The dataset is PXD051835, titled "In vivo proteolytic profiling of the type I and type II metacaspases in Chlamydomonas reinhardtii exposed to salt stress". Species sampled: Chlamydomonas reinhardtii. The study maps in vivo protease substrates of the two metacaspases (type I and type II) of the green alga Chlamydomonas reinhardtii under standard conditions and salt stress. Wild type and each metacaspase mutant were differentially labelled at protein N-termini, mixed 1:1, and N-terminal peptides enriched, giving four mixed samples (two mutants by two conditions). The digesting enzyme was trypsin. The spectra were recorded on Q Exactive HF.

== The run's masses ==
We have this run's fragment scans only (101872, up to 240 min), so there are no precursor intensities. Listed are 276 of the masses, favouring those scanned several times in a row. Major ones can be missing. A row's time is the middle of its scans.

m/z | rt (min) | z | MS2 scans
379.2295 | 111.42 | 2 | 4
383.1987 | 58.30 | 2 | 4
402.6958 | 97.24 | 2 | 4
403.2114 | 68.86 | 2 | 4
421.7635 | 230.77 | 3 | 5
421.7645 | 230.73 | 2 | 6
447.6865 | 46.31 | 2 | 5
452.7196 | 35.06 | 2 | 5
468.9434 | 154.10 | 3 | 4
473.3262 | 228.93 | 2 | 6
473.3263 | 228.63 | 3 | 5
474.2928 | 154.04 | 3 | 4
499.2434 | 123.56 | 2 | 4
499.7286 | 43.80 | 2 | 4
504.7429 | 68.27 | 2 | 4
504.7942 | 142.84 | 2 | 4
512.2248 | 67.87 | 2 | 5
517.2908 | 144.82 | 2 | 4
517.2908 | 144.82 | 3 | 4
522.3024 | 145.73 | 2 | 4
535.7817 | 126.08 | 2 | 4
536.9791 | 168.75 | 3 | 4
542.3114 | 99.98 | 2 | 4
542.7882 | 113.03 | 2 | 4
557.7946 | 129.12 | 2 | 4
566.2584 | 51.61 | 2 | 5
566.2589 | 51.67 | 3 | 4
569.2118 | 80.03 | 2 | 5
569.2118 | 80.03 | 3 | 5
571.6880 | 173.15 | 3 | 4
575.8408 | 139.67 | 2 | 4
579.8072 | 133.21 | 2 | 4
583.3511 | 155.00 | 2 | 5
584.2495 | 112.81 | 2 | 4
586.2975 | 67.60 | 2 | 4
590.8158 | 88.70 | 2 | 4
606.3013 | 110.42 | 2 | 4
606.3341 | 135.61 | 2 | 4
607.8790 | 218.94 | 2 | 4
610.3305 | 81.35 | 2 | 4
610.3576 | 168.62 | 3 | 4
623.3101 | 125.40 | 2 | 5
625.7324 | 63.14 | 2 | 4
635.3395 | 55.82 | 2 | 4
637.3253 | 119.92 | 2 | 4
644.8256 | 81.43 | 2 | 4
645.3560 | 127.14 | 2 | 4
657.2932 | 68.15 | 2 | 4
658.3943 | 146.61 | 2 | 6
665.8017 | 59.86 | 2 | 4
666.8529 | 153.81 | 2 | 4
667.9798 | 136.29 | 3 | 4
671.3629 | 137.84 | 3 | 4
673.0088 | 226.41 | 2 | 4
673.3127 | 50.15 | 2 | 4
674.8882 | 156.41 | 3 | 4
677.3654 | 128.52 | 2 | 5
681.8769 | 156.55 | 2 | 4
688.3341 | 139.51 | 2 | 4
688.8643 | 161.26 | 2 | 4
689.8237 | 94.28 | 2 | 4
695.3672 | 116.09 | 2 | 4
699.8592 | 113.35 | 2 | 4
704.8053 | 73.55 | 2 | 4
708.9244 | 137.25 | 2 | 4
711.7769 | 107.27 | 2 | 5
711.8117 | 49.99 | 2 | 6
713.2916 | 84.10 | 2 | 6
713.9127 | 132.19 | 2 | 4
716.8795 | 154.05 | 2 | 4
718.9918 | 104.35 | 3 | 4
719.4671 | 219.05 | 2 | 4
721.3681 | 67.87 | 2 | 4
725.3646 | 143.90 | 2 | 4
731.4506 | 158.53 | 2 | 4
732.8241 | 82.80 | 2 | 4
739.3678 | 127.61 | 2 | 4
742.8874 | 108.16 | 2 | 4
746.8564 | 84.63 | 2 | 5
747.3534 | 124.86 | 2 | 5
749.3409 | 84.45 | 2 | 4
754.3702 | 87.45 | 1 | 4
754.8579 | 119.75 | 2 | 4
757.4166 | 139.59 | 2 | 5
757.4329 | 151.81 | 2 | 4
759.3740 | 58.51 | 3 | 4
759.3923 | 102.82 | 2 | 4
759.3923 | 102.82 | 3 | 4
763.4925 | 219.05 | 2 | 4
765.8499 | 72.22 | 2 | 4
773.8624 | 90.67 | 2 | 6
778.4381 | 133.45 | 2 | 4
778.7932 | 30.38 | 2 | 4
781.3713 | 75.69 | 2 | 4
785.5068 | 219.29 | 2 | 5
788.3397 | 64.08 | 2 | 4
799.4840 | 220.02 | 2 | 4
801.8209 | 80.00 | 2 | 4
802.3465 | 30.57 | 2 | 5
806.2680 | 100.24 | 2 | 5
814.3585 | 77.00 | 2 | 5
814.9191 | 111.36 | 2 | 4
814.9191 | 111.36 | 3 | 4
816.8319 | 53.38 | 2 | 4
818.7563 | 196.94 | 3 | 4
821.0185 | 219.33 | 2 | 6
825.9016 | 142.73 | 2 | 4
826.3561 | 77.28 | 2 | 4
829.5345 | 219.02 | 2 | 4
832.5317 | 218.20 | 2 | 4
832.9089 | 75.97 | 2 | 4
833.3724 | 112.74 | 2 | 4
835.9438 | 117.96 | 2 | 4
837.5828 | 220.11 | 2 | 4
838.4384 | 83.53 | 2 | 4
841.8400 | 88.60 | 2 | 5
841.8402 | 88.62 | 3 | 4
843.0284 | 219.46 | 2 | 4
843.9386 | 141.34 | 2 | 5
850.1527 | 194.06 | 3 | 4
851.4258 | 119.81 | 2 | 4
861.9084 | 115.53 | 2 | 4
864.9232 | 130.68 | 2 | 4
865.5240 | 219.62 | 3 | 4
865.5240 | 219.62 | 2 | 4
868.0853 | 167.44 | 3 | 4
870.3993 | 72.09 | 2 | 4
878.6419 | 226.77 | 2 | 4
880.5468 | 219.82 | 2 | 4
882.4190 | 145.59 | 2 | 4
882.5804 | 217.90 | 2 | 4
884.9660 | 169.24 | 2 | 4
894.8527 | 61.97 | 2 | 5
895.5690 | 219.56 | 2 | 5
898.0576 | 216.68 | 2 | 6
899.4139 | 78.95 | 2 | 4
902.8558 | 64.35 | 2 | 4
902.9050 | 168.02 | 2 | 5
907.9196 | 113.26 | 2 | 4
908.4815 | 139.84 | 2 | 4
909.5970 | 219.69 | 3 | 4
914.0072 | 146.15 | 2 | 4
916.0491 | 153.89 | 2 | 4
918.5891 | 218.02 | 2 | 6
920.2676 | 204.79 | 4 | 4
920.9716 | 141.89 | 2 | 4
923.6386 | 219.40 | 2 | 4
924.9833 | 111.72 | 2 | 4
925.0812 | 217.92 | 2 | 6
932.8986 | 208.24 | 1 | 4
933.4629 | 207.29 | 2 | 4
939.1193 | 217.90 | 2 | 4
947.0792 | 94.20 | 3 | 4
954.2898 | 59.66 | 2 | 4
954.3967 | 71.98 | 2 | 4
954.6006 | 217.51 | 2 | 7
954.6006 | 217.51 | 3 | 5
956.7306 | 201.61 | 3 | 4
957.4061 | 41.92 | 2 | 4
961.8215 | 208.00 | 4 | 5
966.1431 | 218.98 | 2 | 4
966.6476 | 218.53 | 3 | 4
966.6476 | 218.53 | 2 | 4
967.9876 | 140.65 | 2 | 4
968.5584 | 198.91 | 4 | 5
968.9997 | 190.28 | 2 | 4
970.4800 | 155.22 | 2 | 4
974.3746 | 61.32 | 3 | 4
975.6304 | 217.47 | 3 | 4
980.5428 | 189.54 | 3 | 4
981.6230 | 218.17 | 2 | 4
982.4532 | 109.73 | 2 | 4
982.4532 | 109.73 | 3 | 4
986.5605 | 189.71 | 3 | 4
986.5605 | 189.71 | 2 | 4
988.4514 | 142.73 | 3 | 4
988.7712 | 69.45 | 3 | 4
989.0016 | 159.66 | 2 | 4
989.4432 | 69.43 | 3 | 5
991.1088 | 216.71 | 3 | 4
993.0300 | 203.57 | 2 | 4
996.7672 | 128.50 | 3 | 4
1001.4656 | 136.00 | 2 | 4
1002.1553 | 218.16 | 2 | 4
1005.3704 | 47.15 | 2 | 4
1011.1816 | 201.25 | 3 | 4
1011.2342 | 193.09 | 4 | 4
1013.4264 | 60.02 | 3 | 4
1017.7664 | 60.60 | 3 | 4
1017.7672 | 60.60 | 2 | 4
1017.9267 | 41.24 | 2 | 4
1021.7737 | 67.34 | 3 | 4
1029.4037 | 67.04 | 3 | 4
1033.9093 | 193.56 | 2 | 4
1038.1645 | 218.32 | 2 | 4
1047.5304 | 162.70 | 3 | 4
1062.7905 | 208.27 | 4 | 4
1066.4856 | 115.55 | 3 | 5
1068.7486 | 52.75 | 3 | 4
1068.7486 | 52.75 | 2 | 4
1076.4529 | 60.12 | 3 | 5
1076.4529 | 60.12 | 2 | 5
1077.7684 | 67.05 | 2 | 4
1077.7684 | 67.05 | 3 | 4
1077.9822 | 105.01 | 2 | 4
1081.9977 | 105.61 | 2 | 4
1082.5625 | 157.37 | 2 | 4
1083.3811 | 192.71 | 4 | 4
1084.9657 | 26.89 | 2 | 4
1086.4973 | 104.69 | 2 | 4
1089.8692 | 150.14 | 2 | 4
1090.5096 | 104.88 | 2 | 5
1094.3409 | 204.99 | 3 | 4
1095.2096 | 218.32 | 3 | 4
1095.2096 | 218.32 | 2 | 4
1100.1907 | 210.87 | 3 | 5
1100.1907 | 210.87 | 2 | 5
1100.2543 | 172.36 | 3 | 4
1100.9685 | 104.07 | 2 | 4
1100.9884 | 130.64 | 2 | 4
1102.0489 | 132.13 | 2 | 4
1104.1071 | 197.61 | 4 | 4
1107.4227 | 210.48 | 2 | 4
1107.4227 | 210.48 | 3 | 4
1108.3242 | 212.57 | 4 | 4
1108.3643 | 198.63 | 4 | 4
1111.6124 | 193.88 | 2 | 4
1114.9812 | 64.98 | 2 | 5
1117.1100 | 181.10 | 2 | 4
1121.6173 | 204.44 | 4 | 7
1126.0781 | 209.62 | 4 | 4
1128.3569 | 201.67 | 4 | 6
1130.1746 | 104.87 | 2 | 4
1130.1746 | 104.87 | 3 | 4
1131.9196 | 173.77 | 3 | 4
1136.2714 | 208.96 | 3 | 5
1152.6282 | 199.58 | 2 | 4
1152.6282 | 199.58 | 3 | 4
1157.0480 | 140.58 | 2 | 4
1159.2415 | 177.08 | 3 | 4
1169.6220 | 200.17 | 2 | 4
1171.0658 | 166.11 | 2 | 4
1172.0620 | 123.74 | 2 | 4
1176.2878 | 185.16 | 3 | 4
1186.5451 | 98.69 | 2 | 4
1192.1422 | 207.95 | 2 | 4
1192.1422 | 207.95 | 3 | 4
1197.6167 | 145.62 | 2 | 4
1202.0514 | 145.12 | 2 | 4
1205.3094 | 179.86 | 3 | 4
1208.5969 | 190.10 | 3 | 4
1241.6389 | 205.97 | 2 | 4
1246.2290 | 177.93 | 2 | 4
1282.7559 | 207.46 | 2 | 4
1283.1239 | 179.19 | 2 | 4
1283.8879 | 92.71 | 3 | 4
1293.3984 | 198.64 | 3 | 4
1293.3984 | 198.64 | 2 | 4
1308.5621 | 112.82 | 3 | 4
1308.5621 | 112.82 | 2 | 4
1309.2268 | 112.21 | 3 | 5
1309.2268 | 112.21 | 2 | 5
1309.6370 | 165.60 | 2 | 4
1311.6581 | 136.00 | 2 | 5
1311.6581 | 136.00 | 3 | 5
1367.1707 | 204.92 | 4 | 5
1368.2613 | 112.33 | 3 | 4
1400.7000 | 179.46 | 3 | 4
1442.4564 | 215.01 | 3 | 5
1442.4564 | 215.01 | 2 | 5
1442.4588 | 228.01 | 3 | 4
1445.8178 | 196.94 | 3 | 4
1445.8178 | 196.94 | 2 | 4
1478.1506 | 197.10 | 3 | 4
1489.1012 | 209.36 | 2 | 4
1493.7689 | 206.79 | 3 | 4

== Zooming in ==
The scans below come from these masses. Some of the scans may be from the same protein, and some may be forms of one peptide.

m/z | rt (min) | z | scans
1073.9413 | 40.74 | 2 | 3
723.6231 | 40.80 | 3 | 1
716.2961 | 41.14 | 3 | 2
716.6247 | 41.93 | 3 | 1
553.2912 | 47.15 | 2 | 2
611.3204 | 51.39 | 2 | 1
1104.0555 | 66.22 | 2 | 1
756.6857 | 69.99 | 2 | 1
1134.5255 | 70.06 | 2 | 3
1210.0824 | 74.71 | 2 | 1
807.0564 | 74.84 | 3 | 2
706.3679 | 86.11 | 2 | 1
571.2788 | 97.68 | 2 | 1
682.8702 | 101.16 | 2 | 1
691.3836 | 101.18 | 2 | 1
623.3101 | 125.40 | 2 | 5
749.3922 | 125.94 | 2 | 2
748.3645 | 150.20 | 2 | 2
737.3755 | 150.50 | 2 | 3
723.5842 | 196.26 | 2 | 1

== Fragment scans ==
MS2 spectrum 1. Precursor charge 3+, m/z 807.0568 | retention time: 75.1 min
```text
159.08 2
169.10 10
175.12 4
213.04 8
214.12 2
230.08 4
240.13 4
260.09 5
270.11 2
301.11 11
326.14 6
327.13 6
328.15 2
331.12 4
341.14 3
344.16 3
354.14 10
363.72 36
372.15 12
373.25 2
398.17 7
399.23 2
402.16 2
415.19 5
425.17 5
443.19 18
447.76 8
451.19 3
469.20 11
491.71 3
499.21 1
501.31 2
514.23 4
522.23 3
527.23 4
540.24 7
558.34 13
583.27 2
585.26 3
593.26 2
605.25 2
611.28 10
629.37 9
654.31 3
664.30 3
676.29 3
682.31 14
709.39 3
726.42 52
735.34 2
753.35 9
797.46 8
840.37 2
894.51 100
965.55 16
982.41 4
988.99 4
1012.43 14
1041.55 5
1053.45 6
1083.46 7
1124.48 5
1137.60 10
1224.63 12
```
Candidate peptides:
#1 GGDAAAPAAGGDAAAASGDAPAPAGGAK(+70.04)R 90%
From: C2H2-type domain-containing protein (CHLRE_03g152150v5, A8J2L0)
Peak assignments:
* 175.12 = y1
* 373.25 = y2
* 501.31 = y4
* 558.34 = y5
* 629.37 = y6
* 726.42 = y7
* 363.72 = y7²⁺
* 797.46 = y8
* 399.23 = y8²⁺
* 894.51 = y9
* 447.76 = y9²⁺
* 965.55 = y10
* 1137.60 = y12
* 1224.63 = y13
* 988.99 = y23²⁺
* 230.08 = b3
* 301.11 = b4
* 372.15 = b5
* 443.19 = b6
* 540.24 = b7
* 611.28 = b8
* 682.31 = b9
* 982.41 = b13
* 1053.45 = b14
* 1124.48 = b15
* 709.39 = y7-NH3
* 354.14 = b5-H2O
* 425.17 = b6-H2O
* 522.23 = b7-H2O
* 593.26 = b8-H2O
* 664.30 = b9-H2O
* 344.16 = a5
* 415.19 = a6
* 159.08 = int. AS
* 169.10 = int. AP
* 214.12 = int. AAA
* 240.13 = int. AAP
* 260.09 = int. SGD
* 331.12 = int. ASGD
* 341.14 = int. GDAP
* 469.20 = int. PAAGGD

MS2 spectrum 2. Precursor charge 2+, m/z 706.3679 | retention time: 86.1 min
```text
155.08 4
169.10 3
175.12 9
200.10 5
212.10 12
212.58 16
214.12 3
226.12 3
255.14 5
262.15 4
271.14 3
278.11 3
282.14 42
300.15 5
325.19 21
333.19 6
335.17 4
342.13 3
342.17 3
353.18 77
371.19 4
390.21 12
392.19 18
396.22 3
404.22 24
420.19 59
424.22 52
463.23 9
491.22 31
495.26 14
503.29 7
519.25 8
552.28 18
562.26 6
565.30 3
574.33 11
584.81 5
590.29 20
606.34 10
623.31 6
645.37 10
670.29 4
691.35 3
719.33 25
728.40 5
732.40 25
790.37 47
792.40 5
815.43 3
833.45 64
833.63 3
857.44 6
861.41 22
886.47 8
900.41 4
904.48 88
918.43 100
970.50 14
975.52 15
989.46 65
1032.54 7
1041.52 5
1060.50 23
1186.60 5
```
Candidate peptides:
#1 QPGPGAATSAALGGTR 99%
From: ENTH domain-containing protein (CHLRE_09g393136v5, A0A2K3DEC1)
Peak assignments:
* 175.12 = y1
* 333.19 = y3
* 390.21 = y4
* 503.29 = y5
* 574.33 = y6
* 645.37 = y7
* 732.40 = y8
* 833.45 = y9
* 904.48 = y10
* 975.52 = y11
* 1032.54 = y12
* 565.30 = y13²⁺
* 1186.60 = y14
* 226.12 = b2
* 815.43 = y9-H2O
* 886.47 = y10-H2O
* 584.81 = y14-H2O²⁺
* 420.19 = b5-NH3
* 491.22 = b6-NH3
* 562.26 = b7-NH3
* 255.14 = a3
* 200.10 = int. GAA
* 212.10 = int. GPG

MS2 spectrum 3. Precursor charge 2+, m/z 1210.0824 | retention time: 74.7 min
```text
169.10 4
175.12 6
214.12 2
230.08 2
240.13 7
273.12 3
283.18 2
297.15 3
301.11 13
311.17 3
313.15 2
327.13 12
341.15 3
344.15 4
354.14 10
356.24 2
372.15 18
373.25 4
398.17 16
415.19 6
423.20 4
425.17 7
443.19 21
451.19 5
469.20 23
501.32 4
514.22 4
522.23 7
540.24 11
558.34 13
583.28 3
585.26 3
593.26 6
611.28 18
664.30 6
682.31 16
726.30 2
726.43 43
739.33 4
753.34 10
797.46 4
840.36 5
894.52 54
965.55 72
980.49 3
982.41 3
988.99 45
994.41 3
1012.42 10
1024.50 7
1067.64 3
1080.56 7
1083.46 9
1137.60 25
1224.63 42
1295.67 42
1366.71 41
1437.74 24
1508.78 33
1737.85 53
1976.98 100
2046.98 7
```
The same neutral mass as scan 1, at another charge and at about the same time. Recurring here: that scan's y5, y7, y8, y9, y10, y12, y13 and y23²⁺.
Candidate peptides:
#1 GGDAAAPAAGGDAAAASGDAPAPAGGAK(+70.04)R 90%
From: C2H2-type domain-containing protein (CHLRE_03g152150v5, A8J2L0)
Peak assignments:
* 175.12 = y1
* 373.25 = y2
* 501.32 = y4
* 558.34 = y5
* 726.43 = y7
* 797.46 = y8
* 894.52 = y9
* 965.55 = y10
* 1080.56 = y11
* 1137.60 = y12
* 1224.63 = y13
* 1295.67 = y14
* 1366.71 = y15
* 1437.74 = y16
* 1508.78 = y17
* 1737.85 = y20
* 1976.98 = y23
* 988.99 = y23²⁺
* 1024.50 = y24²⁺
* 230.08 = b3
* 301.11 = b4
* 372.15 = b5
* 443.19 = b6
* 540.24 = b7
* 611.28 = b8
* 682.31 = b9
* 739.33 = b10
* 982.41 = b13
* 354.14 = b5-H2O
* 425.17 = b6-H2O
* 522.23 = b7-H2O
* 593.26 = b8-H2O
* 664.30 = b9-H2O
* 273.12 = a4
* 344.15 = a5
* 415.19 = a6
* 583.28 = a8
* 169.10 = int. AP
* 214.12 = int. AAA
* 240.13 = int. AAP
* 311.17 = int. AAAP
* 341.15 = int. GDAP
* 469.20 = int. PAAGGD

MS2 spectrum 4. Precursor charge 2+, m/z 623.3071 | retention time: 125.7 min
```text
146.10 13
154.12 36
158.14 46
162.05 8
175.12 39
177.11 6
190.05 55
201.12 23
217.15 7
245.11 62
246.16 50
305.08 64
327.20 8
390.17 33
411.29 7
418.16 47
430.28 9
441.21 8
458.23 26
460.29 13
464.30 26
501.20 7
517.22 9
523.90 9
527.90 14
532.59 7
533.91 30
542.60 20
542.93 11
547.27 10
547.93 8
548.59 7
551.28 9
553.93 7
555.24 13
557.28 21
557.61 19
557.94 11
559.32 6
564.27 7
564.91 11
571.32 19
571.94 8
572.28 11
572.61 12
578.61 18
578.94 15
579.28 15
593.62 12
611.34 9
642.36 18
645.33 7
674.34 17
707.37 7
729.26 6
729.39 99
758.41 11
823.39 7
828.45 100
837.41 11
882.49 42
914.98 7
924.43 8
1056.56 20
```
Candidate peptides:
#1 (+42.01)-M(+15.99)DIVSALPDAR 99%
From: MYND-type domain-containing protein (CHLRE_05g232300v5, A0A2K3DRW6)
Peak assignments:
* 175.12 = y1
* 246.16 = y2
* 458.23 = y4
* 571.32 = y5
* 642.36 = y6
* 729.39 = y7
* 828.45 = y8
* 1056.56 = y10
* 190.05 = b1
* 305.08 = b2
* 418.16 = b3
* 441.21 = y4-NH3
* 390.17 = a3

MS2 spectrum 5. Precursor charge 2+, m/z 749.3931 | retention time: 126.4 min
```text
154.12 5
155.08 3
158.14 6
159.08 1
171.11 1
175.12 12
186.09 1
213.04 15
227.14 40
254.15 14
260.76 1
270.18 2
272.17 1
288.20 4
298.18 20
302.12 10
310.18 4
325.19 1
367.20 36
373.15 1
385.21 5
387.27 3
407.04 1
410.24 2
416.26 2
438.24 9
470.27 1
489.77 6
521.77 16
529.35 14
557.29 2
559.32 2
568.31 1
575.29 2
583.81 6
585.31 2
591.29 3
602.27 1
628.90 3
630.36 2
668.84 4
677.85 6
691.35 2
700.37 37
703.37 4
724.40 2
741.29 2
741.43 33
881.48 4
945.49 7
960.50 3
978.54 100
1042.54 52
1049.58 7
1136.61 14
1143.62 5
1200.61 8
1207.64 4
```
Candidate peptides:
#1 (+42.01)-ALASAPGM(+15.99)PDLQLR 99%
From: Protein FAM184A/B N-terminal domain-containing protein (CHLRE_12g502700v5, A0A2K3D349)
Peak assignments:
* 175.12 = y1
* 288.20 = y2
* 416.26 = y3
* 529.35 = y4
* 741.43 = y6
* 945.49 = y8
* 1042.54 = y9
* 521.77 = y9²⁺
* 557.29 = y10²⁺
* 1200.61 = y11
* 227.14 = b2
* 298.18 = b3
* 385.21 = b4
* 724.40 = y6-NH3
* 978.54 = y9-CH4SO
* 489.77 = y9-CH4SO²⁺
* 1049.58 = y10-CH4SO
* 1136.61 = y11-CH4SO
* 1207.64 = y12-CH4SO
* 367.20 = b4-H2O
* 438.24 = b5-H2O
* 270.18 = a3
* 155.08 = int. PG
* 159.08 = int. AS
* 302.12 = int. PGM(+15.99)
* 373.15 = int. APGM(+15.99)

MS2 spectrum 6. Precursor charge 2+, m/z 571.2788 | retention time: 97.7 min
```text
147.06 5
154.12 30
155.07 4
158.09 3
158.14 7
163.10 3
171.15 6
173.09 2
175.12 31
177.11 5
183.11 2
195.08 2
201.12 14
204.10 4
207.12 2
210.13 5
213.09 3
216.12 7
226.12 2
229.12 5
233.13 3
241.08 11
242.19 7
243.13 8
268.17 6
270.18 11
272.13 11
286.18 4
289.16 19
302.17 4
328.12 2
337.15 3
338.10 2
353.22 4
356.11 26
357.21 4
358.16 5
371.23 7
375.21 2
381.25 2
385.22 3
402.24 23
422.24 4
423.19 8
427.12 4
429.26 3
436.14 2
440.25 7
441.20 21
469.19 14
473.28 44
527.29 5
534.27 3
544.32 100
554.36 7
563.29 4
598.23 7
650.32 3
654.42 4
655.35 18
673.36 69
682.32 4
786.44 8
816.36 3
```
Candidate peptides:
#1 (-17.03)-QEDLEAAINR 99%
From: Uncharacterized protein (CHLRE_08g361500v5, A0A2K3DGK2)
Peak assignments:
* 175.12 = y1
* 289.16 = y2
* 402.24 = y3
* 473.28 = y4
* 544.32 = y5
* 673.36 = y6
* 786.44 = y7
* 241.08 = b2
* 356.11 = b3
* 469.19 = b4
* 598.23 = b5
* 158.09 = y1-NH3
* 272.13 = y2-NH3
* 385.22 = y3-NH3
* 527.29 = y5-NH3
* 655.35 = y6-H2O
* 338.10 = b3-H2O
* 213.09 = a2
* 441.20 = a4
* 201.12 = int. DL-CO
* 229.12 = int. DL
* 243.13 = int. LE
* 358.16 = int. EDL

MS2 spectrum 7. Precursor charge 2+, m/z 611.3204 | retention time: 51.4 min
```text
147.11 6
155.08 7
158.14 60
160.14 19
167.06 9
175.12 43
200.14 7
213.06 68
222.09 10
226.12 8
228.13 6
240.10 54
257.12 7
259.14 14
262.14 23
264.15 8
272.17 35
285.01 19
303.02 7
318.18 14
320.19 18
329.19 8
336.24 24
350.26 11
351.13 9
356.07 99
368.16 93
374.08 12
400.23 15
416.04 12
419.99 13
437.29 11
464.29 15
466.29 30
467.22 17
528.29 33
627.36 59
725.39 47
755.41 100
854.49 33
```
Candidate peptides:
#1 (-17.03)-QQQVQVQQPR 99%
From: Uncharacterized protein (CHLRE_07g344900v5, A0A2K3DKV6)
Peak assignments:
* 175.12 = y1
* 272.17 = y2
* 400.23 = y3
* 528.29 = y4
* 627.36 = y5
* 755.41 = y6
* 854.49 = y7
* 240.10 = b2
* 368.16 = b3
* 467.22 = b4
* 222.09 = b2-H2O
* 351.13 = b3-NH3
* 200.14 = int. QV-CO
* 226.12 = int. QP
* 228.13 = int. QV
* 257.12 = int. QQ

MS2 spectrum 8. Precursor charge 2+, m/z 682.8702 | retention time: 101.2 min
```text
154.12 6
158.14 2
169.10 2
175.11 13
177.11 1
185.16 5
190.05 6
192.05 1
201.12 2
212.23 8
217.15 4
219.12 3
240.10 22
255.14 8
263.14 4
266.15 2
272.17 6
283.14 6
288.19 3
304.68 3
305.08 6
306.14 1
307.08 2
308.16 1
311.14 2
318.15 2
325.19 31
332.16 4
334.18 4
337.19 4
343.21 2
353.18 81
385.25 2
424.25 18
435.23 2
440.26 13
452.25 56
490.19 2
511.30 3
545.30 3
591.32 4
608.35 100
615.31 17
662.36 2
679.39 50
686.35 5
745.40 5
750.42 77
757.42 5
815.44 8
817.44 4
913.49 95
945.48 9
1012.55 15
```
Candidate peptides:
#1 (-17.03)-QQIVYAAPAPAPR 99%
From: Uncharacterized protein (CHLRE_07g344900v5, A0A2K3DKV6)
Peak assignments:
* 272.17 = y2
* 343.21 = y3
* 440.26 = y4
* 511.30 = y5
* 608.35 = y6
* 304.68 = y6²⁺
* 679.39 = y7
* 750.42 = y8
* 913.49 = y9
* 1012.55 = y10
* 240.10 = b2
* 353.18 = b3
* 452.25 = b4
* 615.31 = b5
* 686.35 = b6
* 255.14 = y2-NH3
* 591.32 = y6-NH3
* 662.36 = y7-NH3
* 435.23 = b4-NH3
* 325.19 = a3
* 424.25 = a4
* 169.10 = int. AP
* 263.14 = int. VY
* 266.15 = int. PAP
* 306.14 = int. YAA
* 334.18 = int. VYA
* 337.19 = int. APAP

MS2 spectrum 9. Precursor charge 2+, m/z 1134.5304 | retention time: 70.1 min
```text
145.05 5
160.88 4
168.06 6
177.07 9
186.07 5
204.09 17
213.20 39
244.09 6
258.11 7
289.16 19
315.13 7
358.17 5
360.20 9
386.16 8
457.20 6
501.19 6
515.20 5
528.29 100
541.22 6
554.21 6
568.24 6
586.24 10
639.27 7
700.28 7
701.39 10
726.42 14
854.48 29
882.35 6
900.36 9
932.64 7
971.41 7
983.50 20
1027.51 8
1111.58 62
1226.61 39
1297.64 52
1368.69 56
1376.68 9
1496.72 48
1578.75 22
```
Candidate peptides:
#1 AEAGEGAADGAAADGAEGAK(+70.04)PAAGGR 40%
From: C2H2-type domain-containing protein (CHLRE_03g152150v5, A8J2L0), if the peptide is right
Peak assignments:
* 289.16 = y3
* 360.20 = y4
* 528.29 = y6
* 726.42 = y7
* 854.48 = y9
* 983.50 = y10
* 1111.58 = y12
* 1226.61 = y13
* 1297.64 = y14
* 1368.69 = y15
* 1496.72 = y17
* 515.20 = b6
* 586.24 = b7
* 900.36 = b11
* 971.41 = b12
* 568.24 = b7-H2O
* 639.27 = b8-H2O
* 882.35 = b11-H2O
* 244.09 = int. GEG
* 258.11 = int. EAG
* 315.13 = int. AGEG

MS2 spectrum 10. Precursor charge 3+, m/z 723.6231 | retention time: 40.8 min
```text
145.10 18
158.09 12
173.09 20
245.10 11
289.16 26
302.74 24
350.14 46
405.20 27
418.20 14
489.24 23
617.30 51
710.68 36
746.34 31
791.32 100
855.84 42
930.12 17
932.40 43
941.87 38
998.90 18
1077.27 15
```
Candidate peptides:
#1 TANGDEPSGDAAEGEEGAAEGGR with a sodium ion in place of a proton (+21.982 Da); the site is not settled 40%
From: C2H2-type domain-containing protein (CHLRE_03g152150v5, A8J2L0), if the peptide is right
Peak assignments:
* 289.16 = y3
* 418.20 = y4
* 489.24 = y5
* 617.30 = y7
* 746.34 = y8
* 932.40 = y10
* 791.32 = y17²⁺
* 855.84 = y18²⁺
* 941.87 = y20²⁺
* 998.90 = y21²⁺
* 173.09 = b2
* 145.10 = a2

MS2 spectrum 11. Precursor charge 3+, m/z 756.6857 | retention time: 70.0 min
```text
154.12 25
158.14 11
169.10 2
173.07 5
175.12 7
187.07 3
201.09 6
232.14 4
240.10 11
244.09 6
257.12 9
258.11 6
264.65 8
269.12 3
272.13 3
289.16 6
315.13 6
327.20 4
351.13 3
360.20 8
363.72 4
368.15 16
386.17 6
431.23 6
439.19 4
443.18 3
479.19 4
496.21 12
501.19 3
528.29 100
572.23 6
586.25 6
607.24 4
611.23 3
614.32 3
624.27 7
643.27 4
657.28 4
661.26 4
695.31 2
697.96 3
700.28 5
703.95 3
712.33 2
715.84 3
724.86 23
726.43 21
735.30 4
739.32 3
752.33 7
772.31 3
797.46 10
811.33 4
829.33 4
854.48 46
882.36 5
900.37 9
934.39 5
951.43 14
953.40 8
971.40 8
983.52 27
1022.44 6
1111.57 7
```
Candidate peptides:
#1 AEAGEGAADGAAADGAEGAK(+70.04)PAAGGR 90%
From: C2H2-type domain-containing protein (CHLRE_03g152150v5, A8J2L0)
Peak assignments:
* 175.12 = y1
* 232.14 = y2
* 289.16 = y3
* 360.20 = y4
* 431.23 = y5
* 528.29 = y6
* 264.65 = y6²⁺
* 726.43 = y7
* 363.72 = y7²⁺
* 797.46 = y8
* 854.48 = y9
* 983.52 = y10
* 201.09 = b2
* 586.25 = b7
* 657.28 = b8
* 772.31 = b9
* 829.33 = b10
* 900.37 = b11
* 971.40 = b12
* 811.33 = b10-H2O
* 882.36 = b11-H2O
* 953.40 = b12-H2O
* 169.10 = int. PA
* 187.07 = int. GE
* 240.10 = int. EAG-H2O
* 244.09 = int. GEG
* 257.12 = int. AAGG
* 258.11 = int. EAG
* 315.13 = int. AGEG
* 327.20 = int. GAK(+70.04)

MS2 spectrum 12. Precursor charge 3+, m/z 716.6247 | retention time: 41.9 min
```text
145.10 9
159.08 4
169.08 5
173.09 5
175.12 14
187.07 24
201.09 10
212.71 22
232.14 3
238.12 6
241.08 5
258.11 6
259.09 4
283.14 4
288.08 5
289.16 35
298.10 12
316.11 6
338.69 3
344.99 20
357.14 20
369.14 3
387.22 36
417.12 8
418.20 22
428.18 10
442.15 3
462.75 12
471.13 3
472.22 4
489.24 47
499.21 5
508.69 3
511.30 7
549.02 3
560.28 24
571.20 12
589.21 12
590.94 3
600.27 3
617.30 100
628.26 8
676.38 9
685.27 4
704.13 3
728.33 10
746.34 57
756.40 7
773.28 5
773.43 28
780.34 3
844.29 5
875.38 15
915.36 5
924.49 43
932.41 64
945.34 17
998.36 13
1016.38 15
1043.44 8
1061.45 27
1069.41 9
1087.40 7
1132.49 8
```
Candidate peptides:
#1 TAN(+0.98)GDEPSGDAAEGEEGAAEGGR 95%
From: C2H2-type domain-containing protein (CHLRE_03g152150v5, A8J2L0)
Peak assignments:
* 175.12 = y1
* 232.14 = y2
* 289.16 = y3
* 418.20 = y4
* 489.24 = y5
* 560.28 = y6
* 617.30 = y7
* 746.34 = y8
* 875.38 = y9
* 932.41 = y10
* 1061.45 = y11
* 1132.49 = y12
* 780.34 = y17²⁺
* 173.09 = b2
* 589.21 = b6
* 945.34 = b10
* 1016.38 = b11
* 1087.40 = b12
* 472.22 = y5-NH3
* 600.27 = y7-NH3
* 728.33 = y8-H2O
* 1043.44 = y11-H2O
* 442.15 = b5-H2O
* 571.20 = b6-H2O
* 998.36 = b11-H2O
* 1069.41 = b12-H2O
* 145.10 = a2
* 159.08 = int. AN(+0.98)-CO
* 187.07 = int. AN(+0.98)
* 201.09 = int. AE
* 241.08 = int. EE-H2O
* 258.11 = int. DAA
* 259.09 = int. EE
* 288.08 = int. N(+0.98)GD
* 298.10 = int. EGE-H2O
* 316.11 = int. EGE
* 357.14 = int. PSGD
* 417.12 = int. N(+0.98)GDE
* 428.18 = int. PSGDA

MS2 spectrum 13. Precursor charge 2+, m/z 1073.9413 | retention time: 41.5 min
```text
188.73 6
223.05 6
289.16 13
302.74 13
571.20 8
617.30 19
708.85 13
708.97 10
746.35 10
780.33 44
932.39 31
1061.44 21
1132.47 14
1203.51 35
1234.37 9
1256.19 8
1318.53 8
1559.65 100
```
Compared with scan 12, this peptide measures about 0.98 Da lighter. The peaks in common include that scan's y3, y7, y8, y10, y11, y12 and y17²⁺.
Candidate peptides:
#1 TANGDEPSGDAAEGEEGAAEGGR 90%
From: C2H2-type domain-containing protein (CHLRE_03g152150v5, A8J2L0)
Peak assignments:
* 289.16 = y3
* 617.30 = y7
* 746.35 = y8
* 932.39 = y10
* 1061.44 = y11
* 1132.47 = y12
* 1203.51 = y13
* 1318.53 = y14
* 1559.65 = y17
* 780.33 = y17²⁺
* 571.20 = b6-NH3

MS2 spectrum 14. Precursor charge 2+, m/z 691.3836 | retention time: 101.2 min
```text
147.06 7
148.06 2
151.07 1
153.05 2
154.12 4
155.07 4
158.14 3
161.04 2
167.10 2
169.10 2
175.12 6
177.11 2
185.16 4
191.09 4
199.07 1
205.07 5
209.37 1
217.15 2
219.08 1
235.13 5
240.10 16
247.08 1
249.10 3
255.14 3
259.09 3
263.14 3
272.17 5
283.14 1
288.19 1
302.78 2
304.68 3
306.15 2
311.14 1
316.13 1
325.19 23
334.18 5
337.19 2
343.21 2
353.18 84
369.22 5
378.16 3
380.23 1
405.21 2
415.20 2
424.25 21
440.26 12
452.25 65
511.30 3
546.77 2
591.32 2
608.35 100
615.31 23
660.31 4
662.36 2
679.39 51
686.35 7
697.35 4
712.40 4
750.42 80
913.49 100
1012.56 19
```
Compared with scan 8, this peptide measures about 17.03 Da heavier. Recurring here: that scan's y4, y5, y6, y6²⁺, y7, y8, y9 and y10.
Candidate peptides:
#1 QQIVYAAPAPAPR 99%
From: Uncharacterized protein (CHLRE_07g344900v5, A0A2K3DKV6)
Peak assignments:
* 175.12 = y1
* 272.17 = y2
* 343.21 = y3
* 440.26 = y4
* 511.30 = y5
* 608.35 = y6
* 304.68 = y6²⁺
* 679.39 = y7
* 750.42 = y8
* 913.49 = y9
* 1012.56 = y10
* 255.14 = y2-NH3
* 591.32 = y6-NH3
* 662.36 = y7-NH3
* 240.10 = b2-NH3
* 353.18 = b3-NH3
* 452.25 = b4-NH3
* 615.31 = b5-NH3
* 686.35 = b6-NH3
* 169.10 = int. AP
* 263.14 = int. VY
* 306.15 = int. YAA
* 334.18 = int. VYA
* 405.21 = int. VYAA

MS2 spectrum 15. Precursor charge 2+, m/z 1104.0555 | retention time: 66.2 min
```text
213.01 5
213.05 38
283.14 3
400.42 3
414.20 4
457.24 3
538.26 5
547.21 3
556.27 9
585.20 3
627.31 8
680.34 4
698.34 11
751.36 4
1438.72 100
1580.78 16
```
Candidate peptides:
#1 AAAPSSAAAAPAAASSPATSASPAPR 60%
From: Peroxisome biogenesis 22-like (CHLRE_06g283150v5, A0A2K3DPS4), if the peptide is right
Peak assignments:
* 1438.72 = y16
* 556.27 = b7
* 627.31 = b8
* 538.26 = b7-H2O
* 680.34 = b9-H2O
* 751.36 = b10-H2O
* 414.20 = int. PSSAA

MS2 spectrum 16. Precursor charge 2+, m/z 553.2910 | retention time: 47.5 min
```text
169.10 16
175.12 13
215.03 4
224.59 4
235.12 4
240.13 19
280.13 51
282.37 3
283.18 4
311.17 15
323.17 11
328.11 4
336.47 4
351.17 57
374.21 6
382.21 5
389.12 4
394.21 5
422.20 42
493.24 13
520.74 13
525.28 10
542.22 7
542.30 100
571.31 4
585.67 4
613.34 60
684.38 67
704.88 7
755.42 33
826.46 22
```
Candidate peptides:
#1 (-17.03)-QAPAAAAPAAQR 99%
From: Uncharacterized protein (CHLRE_07g344900v5, A0A2K3DKV6)
Peak assignments:
* 175.12 = y1
* 374.21 = y3
* 542.30 = y5
* 613.34 = y6
* 684.38 = y7
* 755.42 = y8
* 826.46 = y9
* 280.13 = b3
* 351.17 = b4
* 422.20 = b5
* 493.24 = b6
* 525.28 = y5-NH3
* 323.17 = a4
* 394.21 = a5
* 169.10 = int. AP
* 240.13 = int. APA
* 311.17 = int. APAA
* 382.21 = int. PAAAA

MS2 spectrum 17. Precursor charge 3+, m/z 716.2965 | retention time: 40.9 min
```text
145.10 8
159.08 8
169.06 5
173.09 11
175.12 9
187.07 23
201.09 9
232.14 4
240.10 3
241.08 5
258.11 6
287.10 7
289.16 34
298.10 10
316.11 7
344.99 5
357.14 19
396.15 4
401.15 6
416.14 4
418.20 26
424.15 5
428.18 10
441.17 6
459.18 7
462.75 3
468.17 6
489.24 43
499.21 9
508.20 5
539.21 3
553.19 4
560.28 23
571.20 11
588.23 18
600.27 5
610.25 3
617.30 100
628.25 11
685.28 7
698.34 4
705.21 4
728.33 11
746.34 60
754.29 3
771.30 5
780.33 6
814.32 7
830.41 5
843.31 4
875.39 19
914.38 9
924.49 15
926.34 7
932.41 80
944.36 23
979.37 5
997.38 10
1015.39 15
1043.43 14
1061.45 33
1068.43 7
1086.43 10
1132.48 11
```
Same neutral mass as scan 13, in a different charge state. Shared peaks include scan 13's y3, y7, y8, y10, y11, y12 and y17²⁺.
Candidate peptides:
#1 TANGDEPSGDAAEGEEGAAEGGR 99%
From: C2H2-type domain-containing protein (CHLRE_03g152150v5, A8J2L0)
Peak assignments:
* 175.12 = y1
* 232.14 = y2
* 289.16 = y3
* 418.20 = y4
* 489.24 = y5
* 560.28 = y6
* 617.30 = y7
* 746.34 = y8
* 875.39 = y9
* 932.41 = y10
* 1061.45 = y11
* 1132.48 = y12
* 780.33 = y17²⁺
* 173.09 = b2
* 459.18 = b5
* 588.23 = b6
* 685.28 = b7
* 944.36 = b10
* 1015.39 = b11
* 1086.43 = b12
* 600.27 = y7-NH3
* 728.33 = y8-H2O
* 914.38 = y10-H2O
* 1043.43 = y11-H2O
* 979.37 = y21-NH3²⁺
* 441.17 = b5-H2O
* 571.20 = b6-NH3
* 754.29 = b8-H2O
* 926.34 = b10-H2O
* 997.38 = b11-H2O
* 1068.43 = b12-H2O
* 145.10 = a2
* 159.08 = int. DA-CO
* 187.07 = int. DA
* 201.09 = int. AE
* 258.11 = int. DAA
* 287.10 = int. NGD
* 298.10 = int. EGE-H2O
* 316.11 = int. EGE
* 357.14 = int. PSGD
* 416.14 = int. NGDE
* 428.18 = int. PSGDA
* 499.21 = int. PSGDAA

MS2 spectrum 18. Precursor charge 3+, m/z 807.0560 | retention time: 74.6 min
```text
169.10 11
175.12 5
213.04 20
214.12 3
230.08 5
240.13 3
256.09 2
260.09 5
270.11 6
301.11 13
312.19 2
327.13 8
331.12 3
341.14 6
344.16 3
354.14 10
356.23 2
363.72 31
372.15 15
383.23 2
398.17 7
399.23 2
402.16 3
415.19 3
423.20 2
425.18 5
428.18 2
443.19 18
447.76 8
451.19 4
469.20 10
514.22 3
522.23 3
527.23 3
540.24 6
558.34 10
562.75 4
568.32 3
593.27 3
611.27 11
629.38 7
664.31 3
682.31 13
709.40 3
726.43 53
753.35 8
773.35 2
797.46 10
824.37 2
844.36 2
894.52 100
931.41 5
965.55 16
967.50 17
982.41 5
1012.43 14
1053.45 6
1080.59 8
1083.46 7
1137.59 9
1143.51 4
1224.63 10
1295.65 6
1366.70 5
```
Same precursor as scan 1 and at about the same time. Recurring here: scan 1's y7²⁺, y8, y8²⁺, y9, y9²⁺, y10, y12 and y13.
Candidate peptides:
#1 GGDAAAPAAGGDAAAASGDAPAPAGGAK(+70.04)R 90%
From: C2H2-type domain-containing protein (CHLRE_03g152150v5, A8J2L0)
Peak assignments:
* 175.12 = y1
* 558.34 = y5
* 629.38 = y6
* 726.43 = y7
* 363.72 = y7²⁺
* 797.46 = y8
* 399.23 = y8²⁺
* 894.52 = y9
* 447.76 = y9²⁺
* 965.55 = y10
* 1080.59 = y11
* 1137.59 = y12
* 1224.63 = y13
* 1295.65 = y14
* 1366.70 = y15
* 230.08 = b3
* 301.11 = b4
* 372.15 = b5
* 443.19 = b6
* 540.24 = b7
* 611.27 = b8
* 682.31 = b9
* 982.41 = b13
* 1053.45 = b14
* 356.23 = y2-NH3
* 709.40 = y7-NH3
* 354.14 = b5-H2O
* 425.18 = b6-H2O
* 522.23 = b7-H2O
* 593.27 = b8-H2O
* 664.31 = b9-H2O
* 344.16 = a5
* 415.19 = a6
* 169.10 = int. AP
* 214.12 = int. AAA
* 240.13 = int. AAP
* 260.09 = int. SGD
* 331.12 = int. ASGD
* 341.14 = int. GDAP
* 469.20 = int. PAAGGD

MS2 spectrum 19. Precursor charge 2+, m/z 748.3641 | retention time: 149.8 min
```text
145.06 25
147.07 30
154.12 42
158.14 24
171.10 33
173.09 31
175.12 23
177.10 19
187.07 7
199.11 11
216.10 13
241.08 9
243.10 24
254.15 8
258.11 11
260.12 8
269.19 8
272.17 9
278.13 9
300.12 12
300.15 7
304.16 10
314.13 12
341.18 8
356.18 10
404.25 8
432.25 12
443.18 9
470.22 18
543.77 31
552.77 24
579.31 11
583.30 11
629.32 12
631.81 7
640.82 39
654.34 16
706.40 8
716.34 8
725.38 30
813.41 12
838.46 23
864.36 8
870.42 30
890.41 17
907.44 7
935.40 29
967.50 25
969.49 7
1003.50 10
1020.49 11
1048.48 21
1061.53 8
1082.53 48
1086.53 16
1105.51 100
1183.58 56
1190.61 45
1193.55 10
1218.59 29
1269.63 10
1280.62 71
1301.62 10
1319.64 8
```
Candidate peptides: none found

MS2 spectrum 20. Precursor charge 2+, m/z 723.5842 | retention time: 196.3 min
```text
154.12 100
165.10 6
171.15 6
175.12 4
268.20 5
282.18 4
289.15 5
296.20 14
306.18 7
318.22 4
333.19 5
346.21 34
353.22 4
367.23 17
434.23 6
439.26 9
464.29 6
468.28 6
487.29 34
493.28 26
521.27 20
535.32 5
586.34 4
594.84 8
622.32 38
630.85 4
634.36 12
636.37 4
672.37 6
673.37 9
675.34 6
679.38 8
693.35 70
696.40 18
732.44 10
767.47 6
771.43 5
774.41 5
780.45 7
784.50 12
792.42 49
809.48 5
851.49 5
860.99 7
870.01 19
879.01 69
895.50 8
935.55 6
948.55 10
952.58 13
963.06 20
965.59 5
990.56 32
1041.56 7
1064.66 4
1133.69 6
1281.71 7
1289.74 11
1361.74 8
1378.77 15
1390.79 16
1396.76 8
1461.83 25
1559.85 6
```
Candidate peptides: no reliable match

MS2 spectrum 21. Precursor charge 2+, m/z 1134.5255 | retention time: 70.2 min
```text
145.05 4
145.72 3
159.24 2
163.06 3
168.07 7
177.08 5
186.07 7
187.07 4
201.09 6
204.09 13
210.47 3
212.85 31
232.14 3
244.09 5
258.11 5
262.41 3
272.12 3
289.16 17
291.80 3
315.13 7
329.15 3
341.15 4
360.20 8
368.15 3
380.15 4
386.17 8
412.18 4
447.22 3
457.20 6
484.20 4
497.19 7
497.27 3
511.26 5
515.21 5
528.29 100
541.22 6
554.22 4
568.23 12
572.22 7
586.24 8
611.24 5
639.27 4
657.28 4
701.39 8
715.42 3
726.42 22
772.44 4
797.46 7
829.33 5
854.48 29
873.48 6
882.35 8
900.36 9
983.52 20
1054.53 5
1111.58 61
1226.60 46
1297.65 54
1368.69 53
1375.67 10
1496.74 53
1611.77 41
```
The same neutral mass as scan 11, in a different charge state and at about the same time. Shared peaks include scan 11's y2, y3, y4, y6, y7, y8, y9 and y10.
Candidate peptides:
#1 AEAGEGAADGAAADGAEGAK(+70.04)PAAGGR 85%
From: C2H2-type domain-containing protein (CHLRE_03g152150v5, A8J2L0)
Peak assignments:
* 232.14 = y2
* 289.16 = y3
* 360.20 = y4
* 528.29 = y6
* 726.42 = y7
* 797.46 = y8
* 854.48 = y9
* 983.52 = y10
* 1111.58 = y12
* 1226.60 = y13
* 1297.65 = y14
* 1368.69 = y15
* 1496.74 = y17
* 1611.77 = y18
* 201.09 = b2
* 272.12 = b3
* 329.15 = b4
* 515.21 = b6
* 586.24 = b7
* 657.28 = b8
* 829.33 = b10
* 900.36 = b11
* 511.26 = y6-NH3
* 497.19 = b6-H2O
* 568.23 = b7-H2O
* 639.27 = b8-H2O
* 882.35 = b11-H2O
* 187.07 = int. GE
* 244.09 = int. GEG
* 258.11 = int. EAG
* 315.13 = int. AGEG

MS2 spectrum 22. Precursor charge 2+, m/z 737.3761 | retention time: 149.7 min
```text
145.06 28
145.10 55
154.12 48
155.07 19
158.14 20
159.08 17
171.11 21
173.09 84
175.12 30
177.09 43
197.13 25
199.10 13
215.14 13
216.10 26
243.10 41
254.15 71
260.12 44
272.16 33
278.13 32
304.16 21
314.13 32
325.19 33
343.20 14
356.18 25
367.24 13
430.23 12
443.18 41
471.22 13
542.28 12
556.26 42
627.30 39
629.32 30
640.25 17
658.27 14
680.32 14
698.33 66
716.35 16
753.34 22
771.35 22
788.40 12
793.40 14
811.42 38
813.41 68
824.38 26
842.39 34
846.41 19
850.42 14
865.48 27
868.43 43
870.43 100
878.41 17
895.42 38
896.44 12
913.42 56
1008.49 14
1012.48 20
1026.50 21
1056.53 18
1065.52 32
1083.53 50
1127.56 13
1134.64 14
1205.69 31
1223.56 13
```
Candidate peptides:
#1 SGAPTDELAALGITAS 99%
From: C2H2-type domain-containing protein (CHLRE_03g152150v5, A8J2L0)
Peak assignments:
* 278.13 = y3
* 145.06 = b2
* 216.10 = b3
* 658.27 = b7
* 771.35 = b8
* 842.39 = b9
* 913.42 = b10
* 1026.50 = b11
* 1083.53 = b12
* 159.08 = y2-H2O
* 260.12 = y3-H2O
* 430.23 = y5-H2O
* 640.25 = b7-H2O
* 753.34 = b8-H2O
* 824.38 = b9-H2O
* 895.42 = b10-H2O
* 1008.49 = b11-H2O
* 1065.52 = b12-H2O
* 254.15 = int. GIT-H2O
* 272.16 = int. GIT
* 314.13 = int. PTD
* 343.20 = int. GITA
* 443.18 = int. PTDE
* 556.26 = int. PTDEL
* 627.30 = int. PTDELA

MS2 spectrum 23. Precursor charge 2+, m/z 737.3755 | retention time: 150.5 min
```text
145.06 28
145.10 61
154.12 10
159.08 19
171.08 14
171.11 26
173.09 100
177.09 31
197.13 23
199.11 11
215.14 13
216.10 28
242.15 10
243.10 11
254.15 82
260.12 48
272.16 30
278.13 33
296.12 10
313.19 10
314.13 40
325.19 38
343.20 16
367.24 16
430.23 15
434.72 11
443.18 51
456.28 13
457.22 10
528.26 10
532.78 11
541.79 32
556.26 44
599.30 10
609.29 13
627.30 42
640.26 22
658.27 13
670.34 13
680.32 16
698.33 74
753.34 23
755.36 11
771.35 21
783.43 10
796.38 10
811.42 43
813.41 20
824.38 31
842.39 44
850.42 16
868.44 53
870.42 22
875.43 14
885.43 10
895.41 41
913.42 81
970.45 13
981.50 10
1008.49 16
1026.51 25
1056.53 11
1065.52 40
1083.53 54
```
The same precursor as scan 22. Shared peaks include that scan's b3, b7, b8, b9, b10, b11, b12 and y3.
Candidate peptides:
#1 SGAPTDELAALGITAS 99%
From: C2H2-type domain-containing protein (CHLRE_03g152150v5, A8J2L0)
Peak assignments:
* 177.09 = y2
* 278.13 = y3
* 145.06 = b2
* 216.10 = b3
* 658.27 = b7
* 771.35 = b8
* 842.39 = b9
* 913.42 = b10
* 1026.51 = b11
* 1083.53 = b12
* 159.08 = y2-H2O
* 260.12 = y3-H2O
* 430.23 = y5-H2O
* 640.26 = b7-H2O
* 753.34 = b8-H2O
* 824.38 = b9-H2O
* 895.41 = b10-H2O
* 1008.49 = b11-H2O
* 1065.52 = b12-H2O
* 885.43 = a10
* 242.15 = int. ALG
* 254.15 = int. GIT-H2O
* 272.16 = int. GIT
* 296.12 = int. PTD-H2O
* 313.19 = int. AALG
* 314.13 = int. PTD
* 343.20 = int. GITA
* 443.18 = int. PTDE
* 556.26 = int. PTDEL
* 627.30 = int. PTDELA

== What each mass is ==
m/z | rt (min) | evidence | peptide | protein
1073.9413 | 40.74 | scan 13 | TANGDEPSGDAAEGEEGAAEGGR | C2H2-type domain-containing protein (A8J2L0)
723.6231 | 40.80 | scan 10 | TANGDEPSGDAAEGEEGAAEGGR with a sodium ion in place of a proton (+21.982 Da); the site is not settled (only a guess) | C2H2-type domain-containing protein (A8J2L0), if the peptide is right
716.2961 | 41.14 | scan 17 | TANGDEPSGDAAEGEEGAAEGGR | C2H2-type domain-containing protein (A8J2L0)
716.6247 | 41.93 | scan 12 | TAN(+0.98)GDEPSGDAAEGEEGAAEGGR | C2H2-type domain-containing protein (A8J2L0)
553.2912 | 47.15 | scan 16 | (-17.03)-QAPAAAAPAAQR | Uncharacterized protein (A0A2K3DKV6)
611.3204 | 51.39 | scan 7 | (-17.03)-QQQVQVQQPR | Uncharacterized protein (A0A2K3DKV6)
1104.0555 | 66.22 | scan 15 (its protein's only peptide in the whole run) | AAAPSSAAAAPAAASSPATSASPAPR (uncertain) | Peroxisome biogenesis 22-like (A0A2K3DPS4), if the peptide is right (rests on one peptide)
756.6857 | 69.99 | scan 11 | AEAGEGAADGAAADGAEGAK(+70.04)PAAGGR | C2H2-type domain-containing protein (A8J2L0)
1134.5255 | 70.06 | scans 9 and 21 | AEAGEGAADGAAADGAEGAK(+70.04)PAAGGR | C2H2-type domain-containing protein (A8J2L0)
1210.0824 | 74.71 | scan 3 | GGDAAAPAAGGDAAAASGDAPAPAGGAK(+70.04)R | C2H2-type domain-containing protein (A8J2L0)
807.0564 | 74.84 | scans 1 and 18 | GGDAAAPAAGGDAAAASGDAPAPAGGAK(+70.04)R | C2H2-type domain-containing protein (A8J2L0)
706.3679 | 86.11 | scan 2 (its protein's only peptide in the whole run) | QPGPGAATSAALGGTR | ENTH domain-containing protein (A0A2K3DEC1) (rests on one peptide)
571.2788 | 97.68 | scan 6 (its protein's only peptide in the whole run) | (-17.03)-QEDLEAAINR | Uncharacterized protein (A0A2K3DGK2) (rests on one peptide)
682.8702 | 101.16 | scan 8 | (-17.03)-QQIVYAAPAPAPR | Uncharacterized protein (A0A2K3DKV6)
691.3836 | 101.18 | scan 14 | QQIVYAAPAPAPR | Uncharacterized protein (A0A2K3DKV6)
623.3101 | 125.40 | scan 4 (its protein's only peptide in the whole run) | (+42.01)-M(+15.99)DIVSALPDAR | MYND-type domain-containing protein (A0A2K3DRW6) (rests on one peptide)
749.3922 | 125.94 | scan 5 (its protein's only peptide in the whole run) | (+42.01)-ALASAPGM(+15.99)PDLQLR | Protein FAM184A/B N-terminal domain-containing protein (A0A2K3D349) (rests on one peptide)
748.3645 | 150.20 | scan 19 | not assigned | -
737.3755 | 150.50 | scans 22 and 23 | SGAPTDELAALGITAS | C2H2-type domain-containing protein (A8J2L0)
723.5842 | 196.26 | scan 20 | not assigned | -

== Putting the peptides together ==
- Scans 1, 3, 11, 12, 13, 17, 18, 21, 22 and 23: 4 peptides of C2H2-type domain-containing protein (CHLRE_03g152150v5, A8J2L0). These scans cover residues 170-195, 337-359 and 369-413 of its 413 residues. Scans 9 and 10 may belong here too.
- Scans 7, 8, 14 and 16: 3 peptides of Uncharacterized protein (CHLRE_07g344900v5, A0A2K3DKV6). These scans cover residues 71-82, 179-191 and 199-208 of its 399 residues.